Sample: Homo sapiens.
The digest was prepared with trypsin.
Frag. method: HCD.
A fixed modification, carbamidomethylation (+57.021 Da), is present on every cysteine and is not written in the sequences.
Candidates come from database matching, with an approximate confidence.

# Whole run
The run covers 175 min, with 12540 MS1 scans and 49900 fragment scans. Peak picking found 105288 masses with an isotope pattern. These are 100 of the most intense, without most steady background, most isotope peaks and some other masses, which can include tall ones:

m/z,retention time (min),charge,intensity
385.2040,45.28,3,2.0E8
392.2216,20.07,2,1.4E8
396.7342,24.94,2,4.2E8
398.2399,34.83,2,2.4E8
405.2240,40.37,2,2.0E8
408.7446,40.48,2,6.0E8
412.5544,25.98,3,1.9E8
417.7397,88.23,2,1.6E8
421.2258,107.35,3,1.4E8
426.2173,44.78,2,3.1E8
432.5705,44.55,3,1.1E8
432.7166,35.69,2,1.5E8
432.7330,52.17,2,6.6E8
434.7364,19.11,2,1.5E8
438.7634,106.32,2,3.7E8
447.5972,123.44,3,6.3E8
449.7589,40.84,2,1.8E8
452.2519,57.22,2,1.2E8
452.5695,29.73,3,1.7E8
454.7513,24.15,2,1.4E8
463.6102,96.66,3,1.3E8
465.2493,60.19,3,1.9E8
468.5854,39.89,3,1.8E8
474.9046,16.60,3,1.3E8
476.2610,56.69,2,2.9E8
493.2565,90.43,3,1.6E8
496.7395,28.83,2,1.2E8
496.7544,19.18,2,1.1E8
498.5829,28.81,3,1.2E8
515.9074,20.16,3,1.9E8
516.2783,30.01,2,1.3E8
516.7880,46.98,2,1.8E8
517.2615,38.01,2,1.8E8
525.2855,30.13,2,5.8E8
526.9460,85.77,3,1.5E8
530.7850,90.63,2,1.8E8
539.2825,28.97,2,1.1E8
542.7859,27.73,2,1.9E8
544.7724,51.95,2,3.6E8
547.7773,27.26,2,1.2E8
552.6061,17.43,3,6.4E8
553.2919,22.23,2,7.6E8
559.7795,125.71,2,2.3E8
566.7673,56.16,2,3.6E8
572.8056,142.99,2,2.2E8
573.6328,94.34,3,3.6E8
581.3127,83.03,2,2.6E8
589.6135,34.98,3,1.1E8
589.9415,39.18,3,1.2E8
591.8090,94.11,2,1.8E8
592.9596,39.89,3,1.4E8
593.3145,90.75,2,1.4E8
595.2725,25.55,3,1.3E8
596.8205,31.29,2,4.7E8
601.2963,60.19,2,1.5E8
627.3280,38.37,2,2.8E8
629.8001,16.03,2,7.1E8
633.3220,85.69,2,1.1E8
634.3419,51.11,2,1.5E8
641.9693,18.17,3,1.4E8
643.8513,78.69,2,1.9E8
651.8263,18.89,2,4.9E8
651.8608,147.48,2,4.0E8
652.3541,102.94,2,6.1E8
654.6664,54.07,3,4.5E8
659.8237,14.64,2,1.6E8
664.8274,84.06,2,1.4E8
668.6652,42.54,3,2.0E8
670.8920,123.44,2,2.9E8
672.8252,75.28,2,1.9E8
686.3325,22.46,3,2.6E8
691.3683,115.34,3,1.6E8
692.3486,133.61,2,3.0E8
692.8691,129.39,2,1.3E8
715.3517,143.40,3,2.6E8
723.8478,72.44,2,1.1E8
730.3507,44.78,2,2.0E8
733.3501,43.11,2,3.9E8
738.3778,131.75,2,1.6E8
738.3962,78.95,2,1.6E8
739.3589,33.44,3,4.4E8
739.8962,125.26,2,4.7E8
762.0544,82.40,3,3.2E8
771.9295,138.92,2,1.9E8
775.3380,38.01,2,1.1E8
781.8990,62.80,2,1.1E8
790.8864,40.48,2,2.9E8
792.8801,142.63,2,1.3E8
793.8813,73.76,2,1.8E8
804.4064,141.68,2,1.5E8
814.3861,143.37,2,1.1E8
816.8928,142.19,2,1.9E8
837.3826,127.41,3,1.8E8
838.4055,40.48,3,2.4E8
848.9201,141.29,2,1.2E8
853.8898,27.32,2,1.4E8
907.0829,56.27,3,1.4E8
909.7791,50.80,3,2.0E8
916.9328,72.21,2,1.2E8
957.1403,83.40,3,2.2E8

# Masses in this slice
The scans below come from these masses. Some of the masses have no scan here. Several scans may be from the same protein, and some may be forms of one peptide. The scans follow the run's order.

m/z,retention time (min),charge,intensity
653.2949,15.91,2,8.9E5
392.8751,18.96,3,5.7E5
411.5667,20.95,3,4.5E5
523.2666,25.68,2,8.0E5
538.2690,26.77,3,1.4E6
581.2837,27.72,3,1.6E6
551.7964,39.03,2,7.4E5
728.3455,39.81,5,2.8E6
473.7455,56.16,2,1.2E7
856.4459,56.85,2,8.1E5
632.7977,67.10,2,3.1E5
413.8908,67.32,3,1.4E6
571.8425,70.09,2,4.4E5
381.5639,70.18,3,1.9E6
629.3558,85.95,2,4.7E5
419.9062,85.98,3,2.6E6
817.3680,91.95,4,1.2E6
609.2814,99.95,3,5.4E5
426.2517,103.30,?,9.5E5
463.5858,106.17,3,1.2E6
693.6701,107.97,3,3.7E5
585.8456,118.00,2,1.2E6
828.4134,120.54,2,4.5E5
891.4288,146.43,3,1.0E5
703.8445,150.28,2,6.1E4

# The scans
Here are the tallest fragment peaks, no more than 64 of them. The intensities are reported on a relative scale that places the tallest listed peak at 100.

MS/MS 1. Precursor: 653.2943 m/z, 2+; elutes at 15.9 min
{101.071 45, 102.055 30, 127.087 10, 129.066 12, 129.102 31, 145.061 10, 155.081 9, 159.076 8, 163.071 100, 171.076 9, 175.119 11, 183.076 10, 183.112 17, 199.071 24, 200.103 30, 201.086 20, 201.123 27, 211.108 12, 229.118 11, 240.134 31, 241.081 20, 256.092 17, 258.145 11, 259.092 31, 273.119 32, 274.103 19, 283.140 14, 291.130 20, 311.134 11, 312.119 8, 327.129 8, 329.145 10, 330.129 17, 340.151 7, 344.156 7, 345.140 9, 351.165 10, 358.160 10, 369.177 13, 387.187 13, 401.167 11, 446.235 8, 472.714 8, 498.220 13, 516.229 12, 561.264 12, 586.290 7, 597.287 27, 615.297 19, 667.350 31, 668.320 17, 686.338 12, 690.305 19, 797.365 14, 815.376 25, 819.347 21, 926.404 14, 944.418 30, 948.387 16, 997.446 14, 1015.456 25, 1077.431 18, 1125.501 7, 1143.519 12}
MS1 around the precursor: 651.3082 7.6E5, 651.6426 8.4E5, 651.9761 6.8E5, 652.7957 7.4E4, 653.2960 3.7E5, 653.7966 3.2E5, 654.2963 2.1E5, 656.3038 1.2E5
Fragment matches: y2 = 163.07, y3 = 291.13, b2 = 258.15, b3 = 387.19, b4 = 516.23, b5 = 615.30, b6 = 686.34, b7 = 815.38, b8 = 944.42, b8++ = 472.71, b9 = 1015.46, b10 = 1143.52, y2-H2O = 145.06, y3-H2O = 273.12, y3-NH3 = 274.10, y4-H2O = 344.16, y4-NH3 = 345.14, b2-H2O = 240.13, b3-H2O = 369.18, b4-H2O = 498.22, b5-H2O = 597.29, b6-H2O = 668.32, b7-H2O = 797.37, b8-H2O = 926.40, b9-H2O = 997.45, b10-H2O = 1125.50, a1 = 102.06, int. AE-H2O = 183.08, int. AQ = 200.10, int. AE = 201.09, int. EV-CO = 201.12, int. EV-H2O = 211.11, int. EV = 229.12, int. EE-H2O = 241.08, int. EE = 259.09, int. EAQ-H2O = 311.13, int. AEE-H2O = 312.12, int. EAQ = 329.15, int. AEE = 330.13, int. EEV-H2O = 340.15, int. EEV = 358.16, int. AEEA = 401.17, Imm-Q = 101.07
Best hit: EKEEVAEEAQSG [99%]

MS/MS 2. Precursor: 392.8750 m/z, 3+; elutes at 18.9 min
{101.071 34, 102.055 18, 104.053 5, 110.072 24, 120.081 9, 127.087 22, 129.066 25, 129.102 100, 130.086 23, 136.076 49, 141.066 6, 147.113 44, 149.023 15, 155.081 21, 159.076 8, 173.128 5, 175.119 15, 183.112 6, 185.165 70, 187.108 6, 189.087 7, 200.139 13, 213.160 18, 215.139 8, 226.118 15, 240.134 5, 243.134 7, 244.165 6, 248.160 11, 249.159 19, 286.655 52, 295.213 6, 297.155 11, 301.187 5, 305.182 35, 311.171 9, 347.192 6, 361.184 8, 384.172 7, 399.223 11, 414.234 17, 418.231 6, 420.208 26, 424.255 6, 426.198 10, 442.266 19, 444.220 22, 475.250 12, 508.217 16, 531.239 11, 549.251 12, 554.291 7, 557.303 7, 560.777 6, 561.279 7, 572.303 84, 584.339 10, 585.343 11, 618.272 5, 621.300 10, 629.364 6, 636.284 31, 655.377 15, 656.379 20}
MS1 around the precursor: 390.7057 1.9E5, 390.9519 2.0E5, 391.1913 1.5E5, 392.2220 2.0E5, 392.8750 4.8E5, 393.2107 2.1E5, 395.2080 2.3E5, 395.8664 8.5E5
Fragment matches: y1 = 147.11, y2 = 248.16, y3 = 305.18, y4 = 420.21, y5 = 549.25, y6 = 636.28, b2 = 200.14, b4 = 442.27, y1-H2O = 129.10, y1-NH3 = 130.09, y5-H2O = 531.24, y6-H2O = 618.27, b2-NH3 = 183.11, b3-H2O = 295.21, b4-H2O = 424.26, Imm-E = 102.06
Best hit: AKIEVSEDGTK [99%]

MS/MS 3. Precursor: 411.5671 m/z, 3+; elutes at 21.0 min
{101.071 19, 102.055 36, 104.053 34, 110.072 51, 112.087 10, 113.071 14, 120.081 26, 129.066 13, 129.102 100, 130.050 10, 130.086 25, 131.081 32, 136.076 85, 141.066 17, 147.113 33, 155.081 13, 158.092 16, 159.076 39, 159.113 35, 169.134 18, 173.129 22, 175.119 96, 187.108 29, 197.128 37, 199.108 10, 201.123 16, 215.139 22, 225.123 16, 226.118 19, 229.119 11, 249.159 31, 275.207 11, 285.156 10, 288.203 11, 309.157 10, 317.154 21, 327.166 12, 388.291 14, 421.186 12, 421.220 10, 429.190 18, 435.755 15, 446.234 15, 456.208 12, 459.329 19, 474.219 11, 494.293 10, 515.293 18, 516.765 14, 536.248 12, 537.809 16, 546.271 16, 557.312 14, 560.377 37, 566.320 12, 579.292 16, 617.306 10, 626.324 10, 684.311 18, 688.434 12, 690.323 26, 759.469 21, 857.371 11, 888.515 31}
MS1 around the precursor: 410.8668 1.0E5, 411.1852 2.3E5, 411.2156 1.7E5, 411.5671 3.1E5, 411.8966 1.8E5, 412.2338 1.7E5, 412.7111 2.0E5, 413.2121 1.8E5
Fragment matches: y1 = 147.11, y2 = 275.21, y3 = 388.29, y4 = 459.33, y5 = 560.38, y6 = 688.43, y7 = 759.47, y8 = 888.52, y9++ = 494.29, y10++ = 537.81, y11++ = 566.32, b2 = 159.08, b5 = 474.22, y1-H2O = 129.10, y1-NH3 = 130.09, y8-H2O++ = 435.76, y11-H2O++ = 557.31, b2-H2O = 141.07, b4-H2O = 327.17, b5-H2O = 456.21, a2 = 131.08, Imm-Q = 101.07, Imm-E = 102.06
Best hit: TGSVEAQTALKK [99%]

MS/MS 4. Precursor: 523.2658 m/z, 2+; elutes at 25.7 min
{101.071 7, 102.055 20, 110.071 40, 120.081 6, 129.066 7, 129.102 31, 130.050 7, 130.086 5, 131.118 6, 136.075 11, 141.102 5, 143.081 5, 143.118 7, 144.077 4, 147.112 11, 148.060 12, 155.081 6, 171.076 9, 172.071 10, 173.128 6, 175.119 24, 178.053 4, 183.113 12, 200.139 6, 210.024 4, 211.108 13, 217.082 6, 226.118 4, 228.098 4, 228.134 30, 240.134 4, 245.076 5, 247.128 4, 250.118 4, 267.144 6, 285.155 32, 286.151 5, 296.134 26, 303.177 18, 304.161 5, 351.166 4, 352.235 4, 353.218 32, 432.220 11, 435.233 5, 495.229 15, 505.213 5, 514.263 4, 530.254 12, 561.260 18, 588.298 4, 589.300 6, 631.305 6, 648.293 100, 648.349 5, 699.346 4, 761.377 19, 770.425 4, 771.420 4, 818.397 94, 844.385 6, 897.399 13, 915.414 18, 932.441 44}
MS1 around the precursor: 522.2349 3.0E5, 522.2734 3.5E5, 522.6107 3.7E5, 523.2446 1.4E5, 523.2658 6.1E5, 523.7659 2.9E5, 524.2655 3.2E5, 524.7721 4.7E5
Fragment matches: y1 = 175.12, y2 = 303.18, y3 = 432.22, y4 = 561.26, y5 = 648.29, y6 = 761.38, y7 = 818.40, y8 = 932.44, b2 = 228.13, b3 = 285.16, y2-NH3 = 286.15, y8-NH3 = 915.41, b2-NH3 = 211.11, b3-H2O = 267.14, a2 = 200.14, precursor-H2O++ = 514.26, int. NG-CO = 144.08, int. NG = 172.07, int. SE = 217.08, Imm-Q = 101.07, Imm-E = 102.06
Best hit: INGLSEEQR [99%]

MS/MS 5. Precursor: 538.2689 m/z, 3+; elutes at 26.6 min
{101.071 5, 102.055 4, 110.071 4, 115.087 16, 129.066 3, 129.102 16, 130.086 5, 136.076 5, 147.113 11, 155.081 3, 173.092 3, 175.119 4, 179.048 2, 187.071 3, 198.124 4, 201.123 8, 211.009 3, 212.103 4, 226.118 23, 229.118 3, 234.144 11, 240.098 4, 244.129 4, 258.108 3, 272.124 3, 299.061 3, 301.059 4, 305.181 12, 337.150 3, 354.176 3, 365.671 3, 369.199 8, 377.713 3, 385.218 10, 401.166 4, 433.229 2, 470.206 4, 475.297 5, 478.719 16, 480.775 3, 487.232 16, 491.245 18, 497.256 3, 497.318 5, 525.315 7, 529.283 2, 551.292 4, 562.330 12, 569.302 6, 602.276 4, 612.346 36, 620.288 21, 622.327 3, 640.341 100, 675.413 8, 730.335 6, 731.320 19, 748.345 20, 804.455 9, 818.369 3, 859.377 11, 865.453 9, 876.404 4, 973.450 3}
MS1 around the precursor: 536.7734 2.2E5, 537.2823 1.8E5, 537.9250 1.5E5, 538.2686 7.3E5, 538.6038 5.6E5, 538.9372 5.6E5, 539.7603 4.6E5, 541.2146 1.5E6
Fragment matches: y1 = 147.11, y2 = 234.14, y3 = 305.18, y5 = 491.25, y6 = 620.29, y7 = 748.35, y8 = 876.40, y9 = 973.45, y9++ = 487.23, b2 = 229.12, b3 = 385.22, b5 = 569.30, b6 = 640.34, b7++ = 369.20, b8 = 865.45, b8++ = 433.23, b9++ = 497.26, y1-H2O = 129.10, y1-NH3 = 130.09, y6-H2O = 602.28, y7-H2O = 730.34, y7-NH3 = 731.32, y7-H2O++ = 365.67, y8-NH3 = 859.38, y9-NH3++ = 478.72, b5-H2O = 551.29, b6-H2O = 622.33, a2 = 201.12, a6 = 612.35, int. EG = 187.07, int. PQ-CO = 198.12, int. PQ = 226.12, int. QE-H2O = 240.10, int. QE = 258.11, int. PQQ = 354.18, Imm-Q = 101.07, Imm-E = 102.06
Best hit: DLRPSAPQQEGEASK [99%]

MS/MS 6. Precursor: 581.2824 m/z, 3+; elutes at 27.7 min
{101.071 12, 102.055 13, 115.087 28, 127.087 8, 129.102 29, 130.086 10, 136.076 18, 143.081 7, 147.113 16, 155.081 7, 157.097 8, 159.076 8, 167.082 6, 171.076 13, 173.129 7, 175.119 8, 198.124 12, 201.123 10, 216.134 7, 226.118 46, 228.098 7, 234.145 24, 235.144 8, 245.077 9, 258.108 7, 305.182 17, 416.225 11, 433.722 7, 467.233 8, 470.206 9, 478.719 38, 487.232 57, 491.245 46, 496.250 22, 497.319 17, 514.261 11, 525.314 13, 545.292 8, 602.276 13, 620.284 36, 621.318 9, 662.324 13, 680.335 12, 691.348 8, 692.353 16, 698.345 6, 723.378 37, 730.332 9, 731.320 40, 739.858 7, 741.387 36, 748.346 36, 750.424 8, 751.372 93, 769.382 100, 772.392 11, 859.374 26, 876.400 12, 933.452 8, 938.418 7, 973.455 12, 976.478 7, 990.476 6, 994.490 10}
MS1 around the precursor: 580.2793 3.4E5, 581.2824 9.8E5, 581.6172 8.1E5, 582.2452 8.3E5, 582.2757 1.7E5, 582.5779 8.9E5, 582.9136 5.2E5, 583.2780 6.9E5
Compared with scan 5, this peptide measures about 129.04 Da heavier. The peaks in common include that scan's y2, y3, y5, y6, y7, y8, y9 and y9++. Moved by the same mass, divided by the ion's charge: that scan's b3 to 514.26 (b4 here), b5 to 698.35 (b6 here), b6 to 769.38 (b7 here), b7++ to 433.72 (b8++ here), b8 to 994.49 (b9 here).
Fragment matches: y1 = 147.11, y2 = 234.15, y3 = 305.18, y5 = 491.25, y6 = 620.28, y7 = 748.35, y8 = 876.40, y9 = 973.46, y9++ = 487.23, b2 = 245.08, b4 = 514.26, b6 = 698.35, b7 = 769.38, b8++ = 433.72, b9 = 994.49, y1-H2O = 129.10, y1-NH3 = 130.09, y2-H2O = 216.13, y6-H2O = 602.28, y7-H2O = 730.33, y7-NH3 = 731.32, y8-NH3 = 859.37, y9-NH3++ = 478.72, b4-H2O = 496.25, b6-H2O = 680.34, b7-H2O = 751.37, b9-H2O = 976.48, a1 = 102.06, a7 = 741.39, int. SA = 159.08, int. PQ-CO = 198.12, int. PQ = 226.12, int. QE = 258.11, Imm-Q = 101.07
Best hit: EDLRPSAPQQEGEASK [99%]

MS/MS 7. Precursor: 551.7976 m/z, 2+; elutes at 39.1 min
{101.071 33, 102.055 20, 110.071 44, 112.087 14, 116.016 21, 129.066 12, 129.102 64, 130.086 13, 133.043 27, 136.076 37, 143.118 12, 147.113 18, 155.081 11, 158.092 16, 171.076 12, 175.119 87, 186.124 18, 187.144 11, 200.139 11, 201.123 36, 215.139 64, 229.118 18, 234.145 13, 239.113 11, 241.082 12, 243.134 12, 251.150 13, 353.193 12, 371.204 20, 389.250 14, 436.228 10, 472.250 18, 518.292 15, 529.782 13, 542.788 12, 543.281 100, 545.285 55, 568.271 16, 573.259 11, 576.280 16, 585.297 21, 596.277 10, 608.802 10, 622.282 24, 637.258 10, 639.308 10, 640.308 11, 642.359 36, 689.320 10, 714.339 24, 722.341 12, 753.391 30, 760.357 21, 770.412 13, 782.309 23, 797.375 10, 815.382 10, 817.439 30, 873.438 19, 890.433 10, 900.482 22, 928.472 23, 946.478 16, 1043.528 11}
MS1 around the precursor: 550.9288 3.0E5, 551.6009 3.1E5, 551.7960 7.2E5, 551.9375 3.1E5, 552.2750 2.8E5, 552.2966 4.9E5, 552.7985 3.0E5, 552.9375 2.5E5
Fragment matches: y1 = 175.12, y3 = 389.25, y4 = 518.29, y7 = 817.44, y8 = 946.48, b5 = 585.30, b6 = 714.34, b7 = 815.38, b8 = 928.47, y1-NH3 = 158.09, b5-NH3 = 568.27, b7-H2O = 797.38, a8 = 900.48, precursor-H2O++ = 542.79, precursor-NH3++ = 543.28, Imm-E = 102.06, Imm-R-NH3 = 112.09
Best hit: REGLEETLR [99%]

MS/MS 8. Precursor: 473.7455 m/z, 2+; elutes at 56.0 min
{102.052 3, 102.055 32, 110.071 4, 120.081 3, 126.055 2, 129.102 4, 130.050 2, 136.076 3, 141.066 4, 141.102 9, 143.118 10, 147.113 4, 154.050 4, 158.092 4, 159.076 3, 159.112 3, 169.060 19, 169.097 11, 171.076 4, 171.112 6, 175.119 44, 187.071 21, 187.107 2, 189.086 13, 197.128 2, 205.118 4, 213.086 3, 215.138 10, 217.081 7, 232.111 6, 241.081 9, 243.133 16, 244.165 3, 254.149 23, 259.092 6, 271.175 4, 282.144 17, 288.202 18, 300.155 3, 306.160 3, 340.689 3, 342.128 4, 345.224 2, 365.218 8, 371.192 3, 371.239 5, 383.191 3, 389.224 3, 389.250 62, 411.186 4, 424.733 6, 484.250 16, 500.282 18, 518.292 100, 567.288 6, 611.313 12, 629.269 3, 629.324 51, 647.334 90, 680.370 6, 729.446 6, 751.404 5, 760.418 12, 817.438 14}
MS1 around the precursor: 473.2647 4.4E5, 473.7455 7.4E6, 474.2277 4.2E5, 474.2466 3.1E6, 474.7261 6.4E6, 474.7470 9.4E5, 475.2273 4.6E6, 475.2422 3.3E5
Against scan 7, this peptide measures about 156.10 Da lighter. Shared peaks include scan 7's y1, y3, y4 and y7.
Fragment matches: y1 = 175.12, y2 = 288.20, y3 = 389.25, y4 = 518.29, y5 = 647.33, y6 = 760.42, y7 = 817.44, b2 = 187.07, b3 = 300.16, y1-NH3 = 158.09, y2-NH3 = 271.18, y3-H2O = 371.24, y4-H2O = 500.28, y5-H2O = 629.32, b2-H2O = 169.06, b3-H2O = 282.14, b4-H2O = 411.19, a1 = 102.06, a2 = 159.08, int. GL-CO = 143.12, int. GL = 171.11, int. TL-H2O = 197.13, int. TL = 215.14, int. EE-H2O = 241.08, int. LE = 243.13, int. EE = 259.09
Best hit: EGLEETLR [99%]

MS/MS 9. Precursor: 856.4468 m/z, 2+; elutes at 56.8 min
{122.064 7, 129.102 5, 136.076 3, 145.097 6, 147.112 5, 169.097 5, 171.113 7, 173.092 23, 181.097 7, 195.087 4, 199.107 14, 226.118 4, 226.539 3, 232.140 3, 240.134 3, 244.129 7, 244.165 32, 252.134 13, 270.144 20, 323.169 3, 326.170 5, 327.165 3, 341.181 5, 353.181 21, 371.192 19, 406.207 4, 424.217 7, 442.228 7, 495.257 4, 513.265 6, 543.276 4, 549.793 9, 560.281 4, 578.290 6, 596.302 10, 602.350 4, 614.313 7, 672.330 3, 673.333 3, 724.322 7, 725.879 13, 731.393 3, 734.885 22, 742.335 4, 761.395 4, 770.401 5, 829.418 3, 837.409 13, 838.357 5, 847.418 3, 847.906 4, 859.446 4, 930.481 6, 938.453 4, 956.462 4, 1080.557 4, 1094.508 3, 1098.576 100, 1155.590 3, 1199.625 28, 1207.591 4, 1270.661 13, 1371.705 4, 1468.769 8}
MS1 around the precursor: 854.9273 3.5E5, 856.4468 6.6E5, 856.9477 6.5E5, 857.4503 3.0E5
Fragment matches: y1 = 147.11, y2 = 244.17, y6 = 602.35, y7 = 731.39, y8 = 859.45, y9 = 930.48, y11 = 1098.58, y11++ = 549.79, y12 = 1199.63, y13 = 1270.66, y14 = 1371.71, y15 = 1468.77, y15++ = 734.89, y16++ = 770.40, b2 = 173.09, b3 = 244.13, b4 = 341.18, b5 = 442.23, b6 = 513.27, b7 = 614.31, y1-H2O = 129.10, y11-H2O = 1080.56, y15-H2O++ = 725.88, y16-H2O++ = 761.40, b3-H2O = 226.12, b4-H2O = 323.17, b5-H2O = 424.22, b6-H2O = 495.26, b7-H2O = 596.30, a2 = 145.10, int. AP = 169.10, int. PT-CO = 171.11, int. PT-H2O = 181.10, int. PT = 199.11, int. AAP = 240.13, int. APT-H2O = 252.13, int. APT = 270.14, int. PTAT = 371.19
Best hit: TAAPTATPAAQESGTIPK [99%]

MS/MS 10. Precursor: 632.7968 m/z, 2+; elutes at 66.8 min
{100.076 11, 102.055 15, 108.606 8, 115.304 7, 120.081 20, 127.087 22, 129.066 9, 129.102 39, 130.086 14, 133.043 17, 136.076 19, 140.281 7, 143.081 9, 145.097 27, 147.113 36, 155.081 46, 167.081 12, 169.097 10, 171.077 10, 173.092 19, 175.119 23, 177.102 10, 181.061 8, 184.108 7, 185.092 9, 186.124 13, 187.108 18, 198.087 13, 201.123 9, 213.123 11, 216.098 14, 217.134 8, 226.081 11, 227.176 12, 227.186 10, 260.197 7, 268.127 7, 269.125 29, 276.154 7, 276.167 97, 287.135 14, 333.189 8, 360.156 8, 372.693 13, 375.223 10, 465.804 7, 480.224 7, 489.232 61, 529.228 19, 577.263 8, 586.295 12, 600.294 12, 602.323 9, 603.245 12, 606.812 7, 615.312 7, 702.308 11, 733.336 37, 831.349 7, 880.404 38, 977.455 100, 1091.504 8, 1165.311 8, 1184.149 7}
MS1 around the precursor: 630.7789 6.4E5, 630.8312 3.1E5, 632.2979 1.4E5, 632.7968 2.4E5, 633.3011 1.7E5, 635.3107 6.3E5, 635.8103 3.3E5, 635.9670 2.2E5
Fragment matches: none made
Best hit: none found

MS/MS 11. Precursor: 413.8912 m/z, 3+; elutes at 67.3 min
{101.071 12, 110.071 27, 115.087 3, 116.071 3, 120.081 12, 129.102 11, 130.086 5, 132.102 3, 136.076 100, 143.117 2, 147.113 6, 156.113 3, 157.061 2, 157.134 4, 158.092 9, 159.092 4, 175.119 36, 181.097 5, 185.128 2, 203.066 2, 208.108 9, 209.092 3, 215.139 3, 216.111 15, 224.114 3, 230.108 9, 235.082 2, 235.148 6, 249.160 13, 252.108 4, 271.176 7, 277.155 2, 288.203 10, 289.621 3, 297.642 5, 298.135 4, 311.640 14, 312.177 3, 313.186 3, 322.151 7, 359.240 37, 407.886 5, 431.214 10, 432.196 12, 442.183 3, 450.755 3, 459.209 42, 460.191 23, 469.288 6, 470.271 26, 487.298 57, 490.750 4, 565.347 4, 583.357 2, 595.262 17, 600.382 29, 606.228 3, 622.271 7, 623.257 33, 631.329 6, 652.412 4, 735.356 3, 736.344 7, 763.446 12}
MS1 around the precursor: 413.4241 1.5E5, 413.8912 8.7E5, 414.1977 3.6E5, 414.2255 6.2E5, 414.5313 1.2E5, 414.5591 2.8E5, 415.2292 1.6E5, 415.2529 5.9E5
Fragment matches: y1 = 175.12, y2 = 288.20, y3 = 359.24, y4 = 487.30, y5 = 600.38, y6 = 763.45, y7++ = 450.76, y1-NH3 = 158.09, y2-NH3 = 271.18, y4-H2O = 469.29, y4-NH3 = 470.27, y5-NH3 = 583.36, b2-H2O = 208.11, b2-NH3 = 209.09, b3-H2O = 322.15, b4-H2O = 459.21, b4-NH3 = 460.19, b4-H2O++ = 230.11, b5-H2O = 622.27, b5-NH3 = 623.26, b5-H2O++ = 311.64, b6-H2O = 735.36, b6-NH3 = 736.34, a1 = 101.07, precursor-H2O+++ = 407.89, int. AL-CO = 157.13, int. AL = 185.13, int. NH-CO = 224.11, int. YL-CO = 249.16, int. NH = 252.11, int. YL = 277.16, int. LQA = 313.19, Imm-H = 110.07, Imm-Y = 136.08
Best hit: QPNHYLQALR [99%]

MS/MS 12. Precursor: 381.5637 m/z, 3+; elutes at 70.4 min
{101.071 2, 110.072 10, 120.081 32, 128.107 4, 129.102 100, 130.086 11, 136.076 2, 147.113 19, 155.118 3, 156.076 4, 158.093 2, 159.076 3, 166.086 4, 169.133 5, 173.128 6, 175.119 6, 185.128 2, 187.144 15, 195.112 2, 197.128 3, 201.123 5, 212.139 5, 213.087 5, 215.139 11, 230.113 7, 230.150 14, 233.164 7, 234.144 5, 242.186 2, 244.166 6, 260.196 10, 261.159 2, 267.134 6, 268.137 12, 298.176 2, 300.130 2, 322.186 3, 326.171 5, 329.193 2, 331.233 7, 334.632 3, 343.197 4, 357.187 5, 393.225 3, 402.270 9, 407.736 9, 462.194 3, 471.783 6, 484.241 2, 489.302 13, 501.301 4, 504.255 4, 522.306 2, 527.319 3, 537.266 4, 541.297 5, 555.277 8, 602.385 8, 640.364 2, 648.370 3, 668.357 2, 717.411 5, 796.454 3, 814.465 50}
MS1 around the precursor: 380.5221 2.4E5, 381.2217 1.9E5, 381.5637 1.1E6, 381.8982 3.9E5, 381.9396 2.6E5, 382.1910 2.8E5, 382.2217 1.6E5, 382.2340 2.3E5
Fragment matches: y1 = 147.11, y2 = 260.20, y3 = 331.23, y4 = 402.27, y5 = 489.30, y6 = 602.39, y7 = 717.41, y8 = 814.47, y8++ = 407.74, y9++ = 471.78, y10++ = 522.31, b2 = 201.12, b5 = 541.30, y1-H2O = 129.10, y1-NH3 = 130.09, y2-H2O = 242.19, y8-H2O = 796.45, a2 = 173.13, int. SAA = 230.11, int. PDL = 326.17, int. LSAA = 343.20, int. PDLSA = 484.24, int. PDLSAA = 555.28
Best hit: VTKPDLSAALK [99%]

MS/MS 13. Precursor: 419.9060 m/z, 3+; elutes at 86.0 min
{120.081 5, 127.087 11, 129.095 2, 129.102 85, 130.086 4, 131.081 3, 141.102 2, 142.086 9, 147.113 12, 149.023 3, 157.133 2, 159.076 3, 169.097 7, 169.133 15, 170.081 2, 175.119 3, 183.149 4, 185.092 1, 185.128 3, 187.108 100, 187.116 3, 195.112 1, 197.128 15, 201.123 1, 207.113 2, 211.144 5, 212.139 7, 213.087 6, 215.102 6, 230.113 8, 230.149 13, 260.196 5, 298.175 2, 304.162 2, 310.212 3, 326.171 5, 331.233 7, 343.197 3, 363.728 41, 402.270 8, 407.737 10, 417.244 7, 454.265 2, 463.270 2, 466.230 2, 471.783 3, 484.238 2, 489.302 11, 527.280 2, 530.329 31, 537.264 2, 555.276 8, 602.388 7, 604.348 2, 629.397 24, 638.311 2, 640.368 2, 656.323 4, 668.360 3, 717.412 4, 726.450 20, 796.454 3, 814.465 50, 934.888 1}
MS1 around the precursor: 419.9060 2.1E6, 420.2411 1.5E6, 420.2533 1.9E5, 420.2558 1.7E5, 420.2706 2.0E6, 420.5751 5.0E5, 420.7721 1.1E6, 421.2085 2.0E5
Against scan 12, this peptide measures about 115.03 Da heavier. Recurring here: that scan's y3, y4, y5, y6, y7, y8, y8++ and y9++. Moved by the same mass: scan 12's b5 to 656.32 (b6 here).
Fragment matches: y1 = 147.11, y2 = 260.20, y3 = 331.23, y4 = 402.27, y5 = 489.30, y6 = 602.39, y7 = 717.41, y8 = 814.47, y8++ = 407.74, y9++ = 471.78, b2 = 215.10, b6 = 656.32, y1-H2O = 129.10, y1-NH3 = 130.09, y8-H2O = 796.45, y9-NH3++ = 463.27, b6-H2O = 638.31, a2 = 187.11, int. SAA = 230.11, int. PDL = 326.17, int. LSAA = 343.20, int. KPDL = 454.27, int. PDLSA = 484.24, int. PDLSAA = 555.28
Best hit: DVTKPDLSAALK [99%]

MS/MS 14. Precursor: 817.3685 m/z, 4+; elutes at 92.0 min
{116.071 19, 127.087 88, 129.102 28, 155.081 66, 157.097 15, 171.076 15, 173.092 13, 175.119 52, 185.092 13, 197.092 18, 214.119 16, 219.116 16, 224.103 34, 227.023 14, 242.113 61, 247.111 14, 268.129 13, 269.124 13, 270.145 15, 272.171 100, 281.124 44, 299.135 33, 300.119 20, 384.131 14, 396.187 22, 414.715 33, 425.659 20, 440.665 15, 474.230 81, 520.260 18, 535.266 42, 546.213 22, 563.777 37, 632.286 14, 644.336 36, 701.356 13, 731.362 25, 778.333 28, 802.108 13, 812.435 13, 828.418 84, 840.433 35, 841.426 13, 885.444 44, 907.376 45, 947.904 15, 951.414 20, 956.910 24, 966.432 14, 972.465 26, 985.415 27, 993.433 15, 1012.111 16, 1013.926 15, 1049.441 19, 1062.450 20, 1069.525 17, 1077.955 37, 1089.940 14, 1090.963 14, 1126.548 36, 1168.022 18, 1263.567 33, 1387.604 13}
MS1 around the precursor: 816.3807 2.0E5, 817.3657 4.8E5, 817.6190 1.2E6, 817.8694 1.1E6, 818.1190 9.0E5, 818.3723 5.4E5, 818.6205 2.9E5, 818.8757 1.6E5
Fragment matches: none made
Best hit: unidentified

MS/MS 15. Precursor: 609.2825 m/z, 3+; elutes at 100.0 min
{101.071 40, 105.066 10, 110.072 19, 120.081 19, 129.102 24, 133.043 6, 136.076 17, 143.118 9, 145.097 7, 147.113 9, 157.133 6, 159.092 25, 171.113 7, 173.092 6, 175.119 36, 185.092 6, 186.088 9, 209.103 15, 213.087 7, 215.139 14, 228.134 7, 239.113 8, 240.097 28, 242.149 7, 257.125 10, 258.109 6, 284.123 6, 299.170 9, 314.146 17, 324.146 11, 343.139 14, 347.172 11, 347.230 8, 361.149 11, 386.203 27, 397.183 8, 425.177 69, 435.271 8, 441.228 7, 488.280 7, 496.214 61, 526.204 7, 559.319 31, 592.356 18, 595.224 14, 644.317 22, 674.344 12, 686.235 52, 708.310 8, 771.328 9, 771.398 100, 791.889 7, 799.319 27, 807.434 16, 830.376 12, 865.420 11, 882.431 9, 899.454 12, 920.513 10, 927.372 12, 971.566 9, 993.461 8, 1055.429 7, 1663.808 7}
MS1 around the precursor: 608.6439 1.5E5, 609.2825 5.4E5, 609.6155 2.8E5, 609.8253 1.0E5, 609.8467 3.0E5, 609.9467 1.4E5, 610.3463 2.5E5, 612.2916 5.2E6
Fragment matches: y1 = 175.12, y4 = 488.28, y5 = 559.32, y6 = 674.34, y7 = 771.40, y7++ = 386.20, y8 = 899.45, b2 = 324.15, b4 = 526.20, b5 = 686.24, b6 = 799.32, b7 = 927.37, b8 = 1055.43, y8-NH3 = 882.43, y8-H2O++ = 441.23, a6 = 771.33, int. DAA = 258.11, int. PDA = 284.12, Imm-Q = 101.07, Imm-H = 110.07, Imm-C(cam) = 133.04, Imm-W = 159.09
Best hit: HWSDCLQQPDAALER [99%]

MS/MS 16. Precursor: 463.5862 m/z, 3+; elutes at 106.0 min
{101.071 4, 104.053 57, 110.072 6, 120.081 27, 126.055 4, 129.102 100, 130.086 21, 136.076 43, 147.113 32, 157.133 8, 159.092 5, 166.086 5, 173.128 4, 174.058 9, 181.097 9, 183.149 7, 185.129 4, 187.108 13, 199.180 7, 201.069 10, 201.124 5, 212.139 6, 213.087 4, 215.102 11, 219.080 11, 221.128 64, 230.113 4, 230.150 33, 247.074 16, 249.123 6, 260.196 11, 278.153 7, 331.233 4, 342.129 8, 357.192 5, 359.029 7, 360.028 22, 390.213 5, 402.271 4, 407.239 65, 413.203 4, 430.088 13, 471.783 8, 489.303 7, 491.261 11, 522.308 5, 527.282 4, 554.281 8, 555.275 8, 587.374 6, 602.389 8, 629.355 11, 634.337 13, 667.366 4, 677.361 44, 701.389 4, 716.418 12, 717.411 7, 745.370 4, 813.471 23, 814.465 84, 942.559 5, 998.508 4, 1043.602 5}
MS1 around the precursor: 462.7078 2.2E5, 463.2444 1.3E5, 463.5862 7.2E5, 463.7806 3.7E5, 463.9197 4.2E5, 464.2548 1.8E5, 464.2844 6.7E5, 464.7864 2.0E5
Compared with scan 13, the neutral mass is about 131.04 Da heavier. The peaks in common include that scan's y2, y3, y4, y5, y6, y7, y8 and y9++.
Fragment matches: y1 = 147.11, y2 = 260.20, y3 = 331.23, y4 = 402.27, y5 = 489.30, y6 = 602.39, y7 = 717.41, y8 = 814.47, y9 = 942.56, y9++ = 471.78, y10 = 1043.60, y10++ = 522.31, y12++ = 629.36, b2 = 247.07, y1-H2O = 129.10, y1-NH3 = 130.09, a2 = 219.08, int. SAA = 230.11, int. PDLS = 413.20, int. PDLSAA = 555.28, Imm-M = 104.05
Best hit: MDVTKPDLSAALK [99%]

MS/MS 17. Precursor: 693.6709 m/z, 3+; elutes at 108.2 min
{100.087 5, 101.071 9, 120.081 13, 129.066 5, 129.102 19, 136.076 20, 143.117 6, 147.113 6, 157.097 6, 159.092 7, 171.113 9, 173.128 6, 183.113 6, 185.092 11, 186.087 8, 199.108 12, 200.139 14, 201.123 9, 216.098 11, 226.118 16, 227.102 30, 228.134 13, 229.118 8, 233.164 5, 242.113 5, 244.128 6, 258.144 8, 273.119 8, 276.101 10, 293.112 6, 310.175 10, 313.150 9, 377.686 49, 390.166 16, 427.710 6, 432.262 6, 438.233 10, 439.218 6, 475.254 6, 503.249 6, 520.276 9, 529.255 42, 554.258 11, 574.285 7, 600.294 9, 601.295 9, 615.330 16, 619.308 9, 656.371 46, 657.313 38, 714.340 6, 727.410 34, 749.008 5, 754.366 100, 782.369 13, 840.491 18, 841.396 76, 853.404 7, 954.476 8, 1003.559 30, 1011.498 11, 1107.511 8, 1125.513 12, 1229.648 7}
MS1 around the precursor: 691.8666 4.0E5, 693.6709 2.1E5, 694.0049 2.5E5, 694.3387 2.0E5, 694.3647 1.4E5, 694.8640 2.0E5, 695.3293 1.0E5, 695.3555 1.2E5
Fragment matches: y2 = 276.10, y4 = 529.26, y5 = 600.29, y6 = 657.31, y7 = 754.37, y7++ = 377.69, y8 = 841.40, y9 = 954.48, y10 = 1011.50, b2 = 228.13, b5 = 619.31, b6 = 782.37, b7 = 853.40, b10 = 1125.51, b3-NH3 = 310.18, b4-H2O = 438.23, b4-NH3 = 439.22, b5-H2O = 601.30, b10-H2O = 1107.51, a1 = 101.07, a2 = 200.14, int. GA = 129.07, int. GI-CO = 143.12, int. SP-CO = 157.10, int. GI = 171.11, int. IS-CO = 173.13, int. IS-H2O = 183.11, int. SP = 185.09, int. QG = 186.09, int. IS = 201.12, int. SQ = 216.10, int. PGA = 226.12, int. VE = 229.12, int. SPG = 242.11, int. GIS = 258.14, int. SQG = 273.12, int. EY = 293.11, int. SPGA = 313.15, Imm-Y = 136.08
Best hit: QVVEYYASQGISPGAPRPC [99%]

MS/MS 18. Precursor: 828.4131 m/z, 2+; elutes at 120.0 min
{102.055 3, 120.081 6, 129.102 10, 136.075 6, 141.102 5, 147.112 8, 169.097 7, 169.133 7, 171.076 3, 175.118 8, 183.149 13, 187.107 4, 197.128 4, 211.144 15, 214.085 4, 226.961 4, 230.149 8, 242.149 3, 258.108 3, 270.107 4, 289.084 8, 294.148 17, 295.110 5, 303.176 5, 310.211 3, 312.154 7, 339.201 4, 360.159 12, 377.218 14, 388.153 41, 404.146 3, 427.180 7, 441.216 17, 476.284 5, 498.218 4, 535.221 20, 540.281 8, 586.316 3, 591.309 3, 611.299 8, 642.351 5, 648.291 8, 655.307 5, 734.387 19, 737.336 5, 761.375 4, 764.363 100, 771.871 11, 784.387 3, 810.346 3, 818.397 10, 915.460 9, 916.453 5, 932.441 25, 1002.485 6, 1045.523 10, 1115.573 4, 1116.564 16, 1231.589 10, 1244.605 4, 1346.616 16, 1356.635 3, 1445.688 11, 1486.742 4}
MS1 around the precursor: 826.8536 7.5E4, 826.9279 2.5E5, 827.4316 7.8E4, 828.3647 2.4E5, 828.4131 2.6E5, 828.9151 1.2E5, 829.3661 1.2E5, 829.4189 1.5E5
Compared with scan 4, the neutral mass is about 610.29 Da heavier. Recurring here: scan 4's y1, y2, y5, y6, y7 and y8.
Fragment matches: y1 = 175.12, y2 = 303.18, y5 = 648.29, y6 = 761.38, y7 = 818.40, y8 = 932.44, y9 = 1045.52, y10 = 1116.56, y11 = 1231.59, y12 = 1346.62, y13 = 1445.69, y14++ = 771.87, b2 = 211.14, b3 = 310.21, b6 = 611.30, a2 = 183.15, int. PVD = 312.15, int. PVDD = 427.18, int. PVDDA = 498.22, Imm-E = 102.06
Best hit: LPVDDAINGLSEEQR [99%]

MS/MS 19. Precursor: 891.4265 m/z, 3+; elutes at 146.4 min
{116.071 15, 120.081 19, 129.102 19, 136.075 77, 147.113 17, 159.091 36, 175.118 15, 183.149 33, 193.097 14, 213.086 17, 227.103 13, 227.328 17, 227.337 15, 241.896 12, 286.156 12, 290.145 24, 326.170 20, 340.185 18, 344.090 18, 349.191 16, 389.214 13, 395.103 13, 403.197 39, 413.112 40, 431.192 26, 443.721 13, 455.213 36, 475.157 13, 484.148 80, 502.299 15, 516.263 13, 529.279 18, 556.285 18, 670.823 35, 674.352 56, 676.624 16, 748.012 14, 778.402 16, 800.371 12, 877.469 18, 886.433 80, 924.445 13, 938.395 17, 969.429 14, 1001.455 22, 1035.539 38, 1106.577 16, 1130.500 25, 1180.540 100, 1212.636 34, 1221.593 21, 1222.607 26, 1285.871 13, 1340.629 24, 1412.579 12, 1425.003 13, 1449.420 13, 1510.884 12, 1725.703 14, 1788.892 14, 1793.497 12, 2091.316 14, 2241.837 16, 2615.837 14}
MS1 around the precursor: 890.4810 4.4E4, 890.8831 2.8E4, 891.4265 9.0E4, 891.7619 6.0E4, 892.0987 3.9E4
Fragment matches: none made
Best hit: not identified

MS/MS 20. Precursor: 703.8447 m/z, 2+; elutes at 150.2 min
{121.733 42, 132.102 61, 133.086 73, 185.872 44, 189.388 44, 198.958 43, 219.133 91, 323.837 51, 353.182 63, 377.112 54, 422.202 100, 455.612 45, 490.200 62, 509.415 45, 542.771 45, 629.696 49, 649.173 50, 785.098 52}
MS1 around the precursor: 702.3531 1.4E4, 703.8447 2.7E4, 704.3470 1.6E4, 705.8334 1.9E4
Fragment matches: none made
Best hit: unassigned

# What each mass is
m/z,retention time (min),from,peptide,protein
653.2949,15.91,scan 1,EKEEVAEEAQSG,SNCG
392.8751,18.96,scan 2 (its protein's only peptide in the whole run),AKIEVSEDGTK,SERPINE2 (or a close relative) (rests on one peptide)
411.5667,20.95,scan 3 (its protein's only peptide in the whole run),TGSVEAQTALKK,SYT13 (rests on one peptide)
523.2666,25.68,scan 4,INGLSEEQR,IVD
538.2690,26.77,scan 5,DLRPSAPQQEGEASK,SNCG
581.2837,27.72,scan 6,EDLRPSAPQQEGEASK,SNCG
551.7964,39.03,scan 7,REGLEETLR,NEFL
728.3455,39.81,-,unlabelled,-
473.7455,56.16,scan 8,EGLEETLR,NEFL
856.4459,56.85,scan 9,TAAPTATPAAQESGTIPK,AGPS
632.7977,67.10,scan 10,unlabelled,-
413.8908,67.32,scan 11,QPNHYLQALR,CPNE6
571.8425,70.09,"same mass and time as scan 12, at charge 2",VTKPDLSAALK,NEFL
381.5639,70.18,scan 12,VTKPDLSAALK,NEFL
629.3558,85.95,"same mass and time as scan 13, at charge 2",DVTKPDLSAALK,NEFL
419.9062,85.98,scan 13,DVTKPDLSAALK,NEFL
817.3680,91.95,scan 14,unlabelled,-
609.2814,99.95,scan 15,HWSDCLQQPDAALER,DOC2A
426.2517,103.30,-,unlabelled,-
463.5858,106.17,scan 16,MDVTKPDLSAALK,NEFL
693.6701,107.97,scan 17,QVVEYYASQGISPGAPRPC,CPNE6
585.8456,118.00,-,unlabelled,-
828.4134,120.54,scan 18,LPVDDAINGLSEEQR,IVD
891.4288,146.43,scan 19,unlabelled,-
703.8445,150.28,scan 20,unlabelled,-

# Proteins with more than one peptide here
- Scans 1, 5 and 6: 3 peptides of Gamma-synuclein (SNCG, O76070). These scans cover residues 98-125 of its 127 residues.
- Scans 4 and 18: 2 peptides of Isovaleryl-CoA dehydrogenase, mitochondrial (IVD, P26440). These scans cover residues 36-50 of its 426 residues.
- Scans 7, 8, 12, 13 and 16: 5 peptides of Neurofilament light polypeptide (NEFL, P07196). These scans cover residues 164-172 and 247-259 of its 543 residues.
- Scans 11 and 17: 2 peptides of Copine-6 (CPNE6, O95741). These scans cover residues 333-342 and 529-547 of its 557 residues.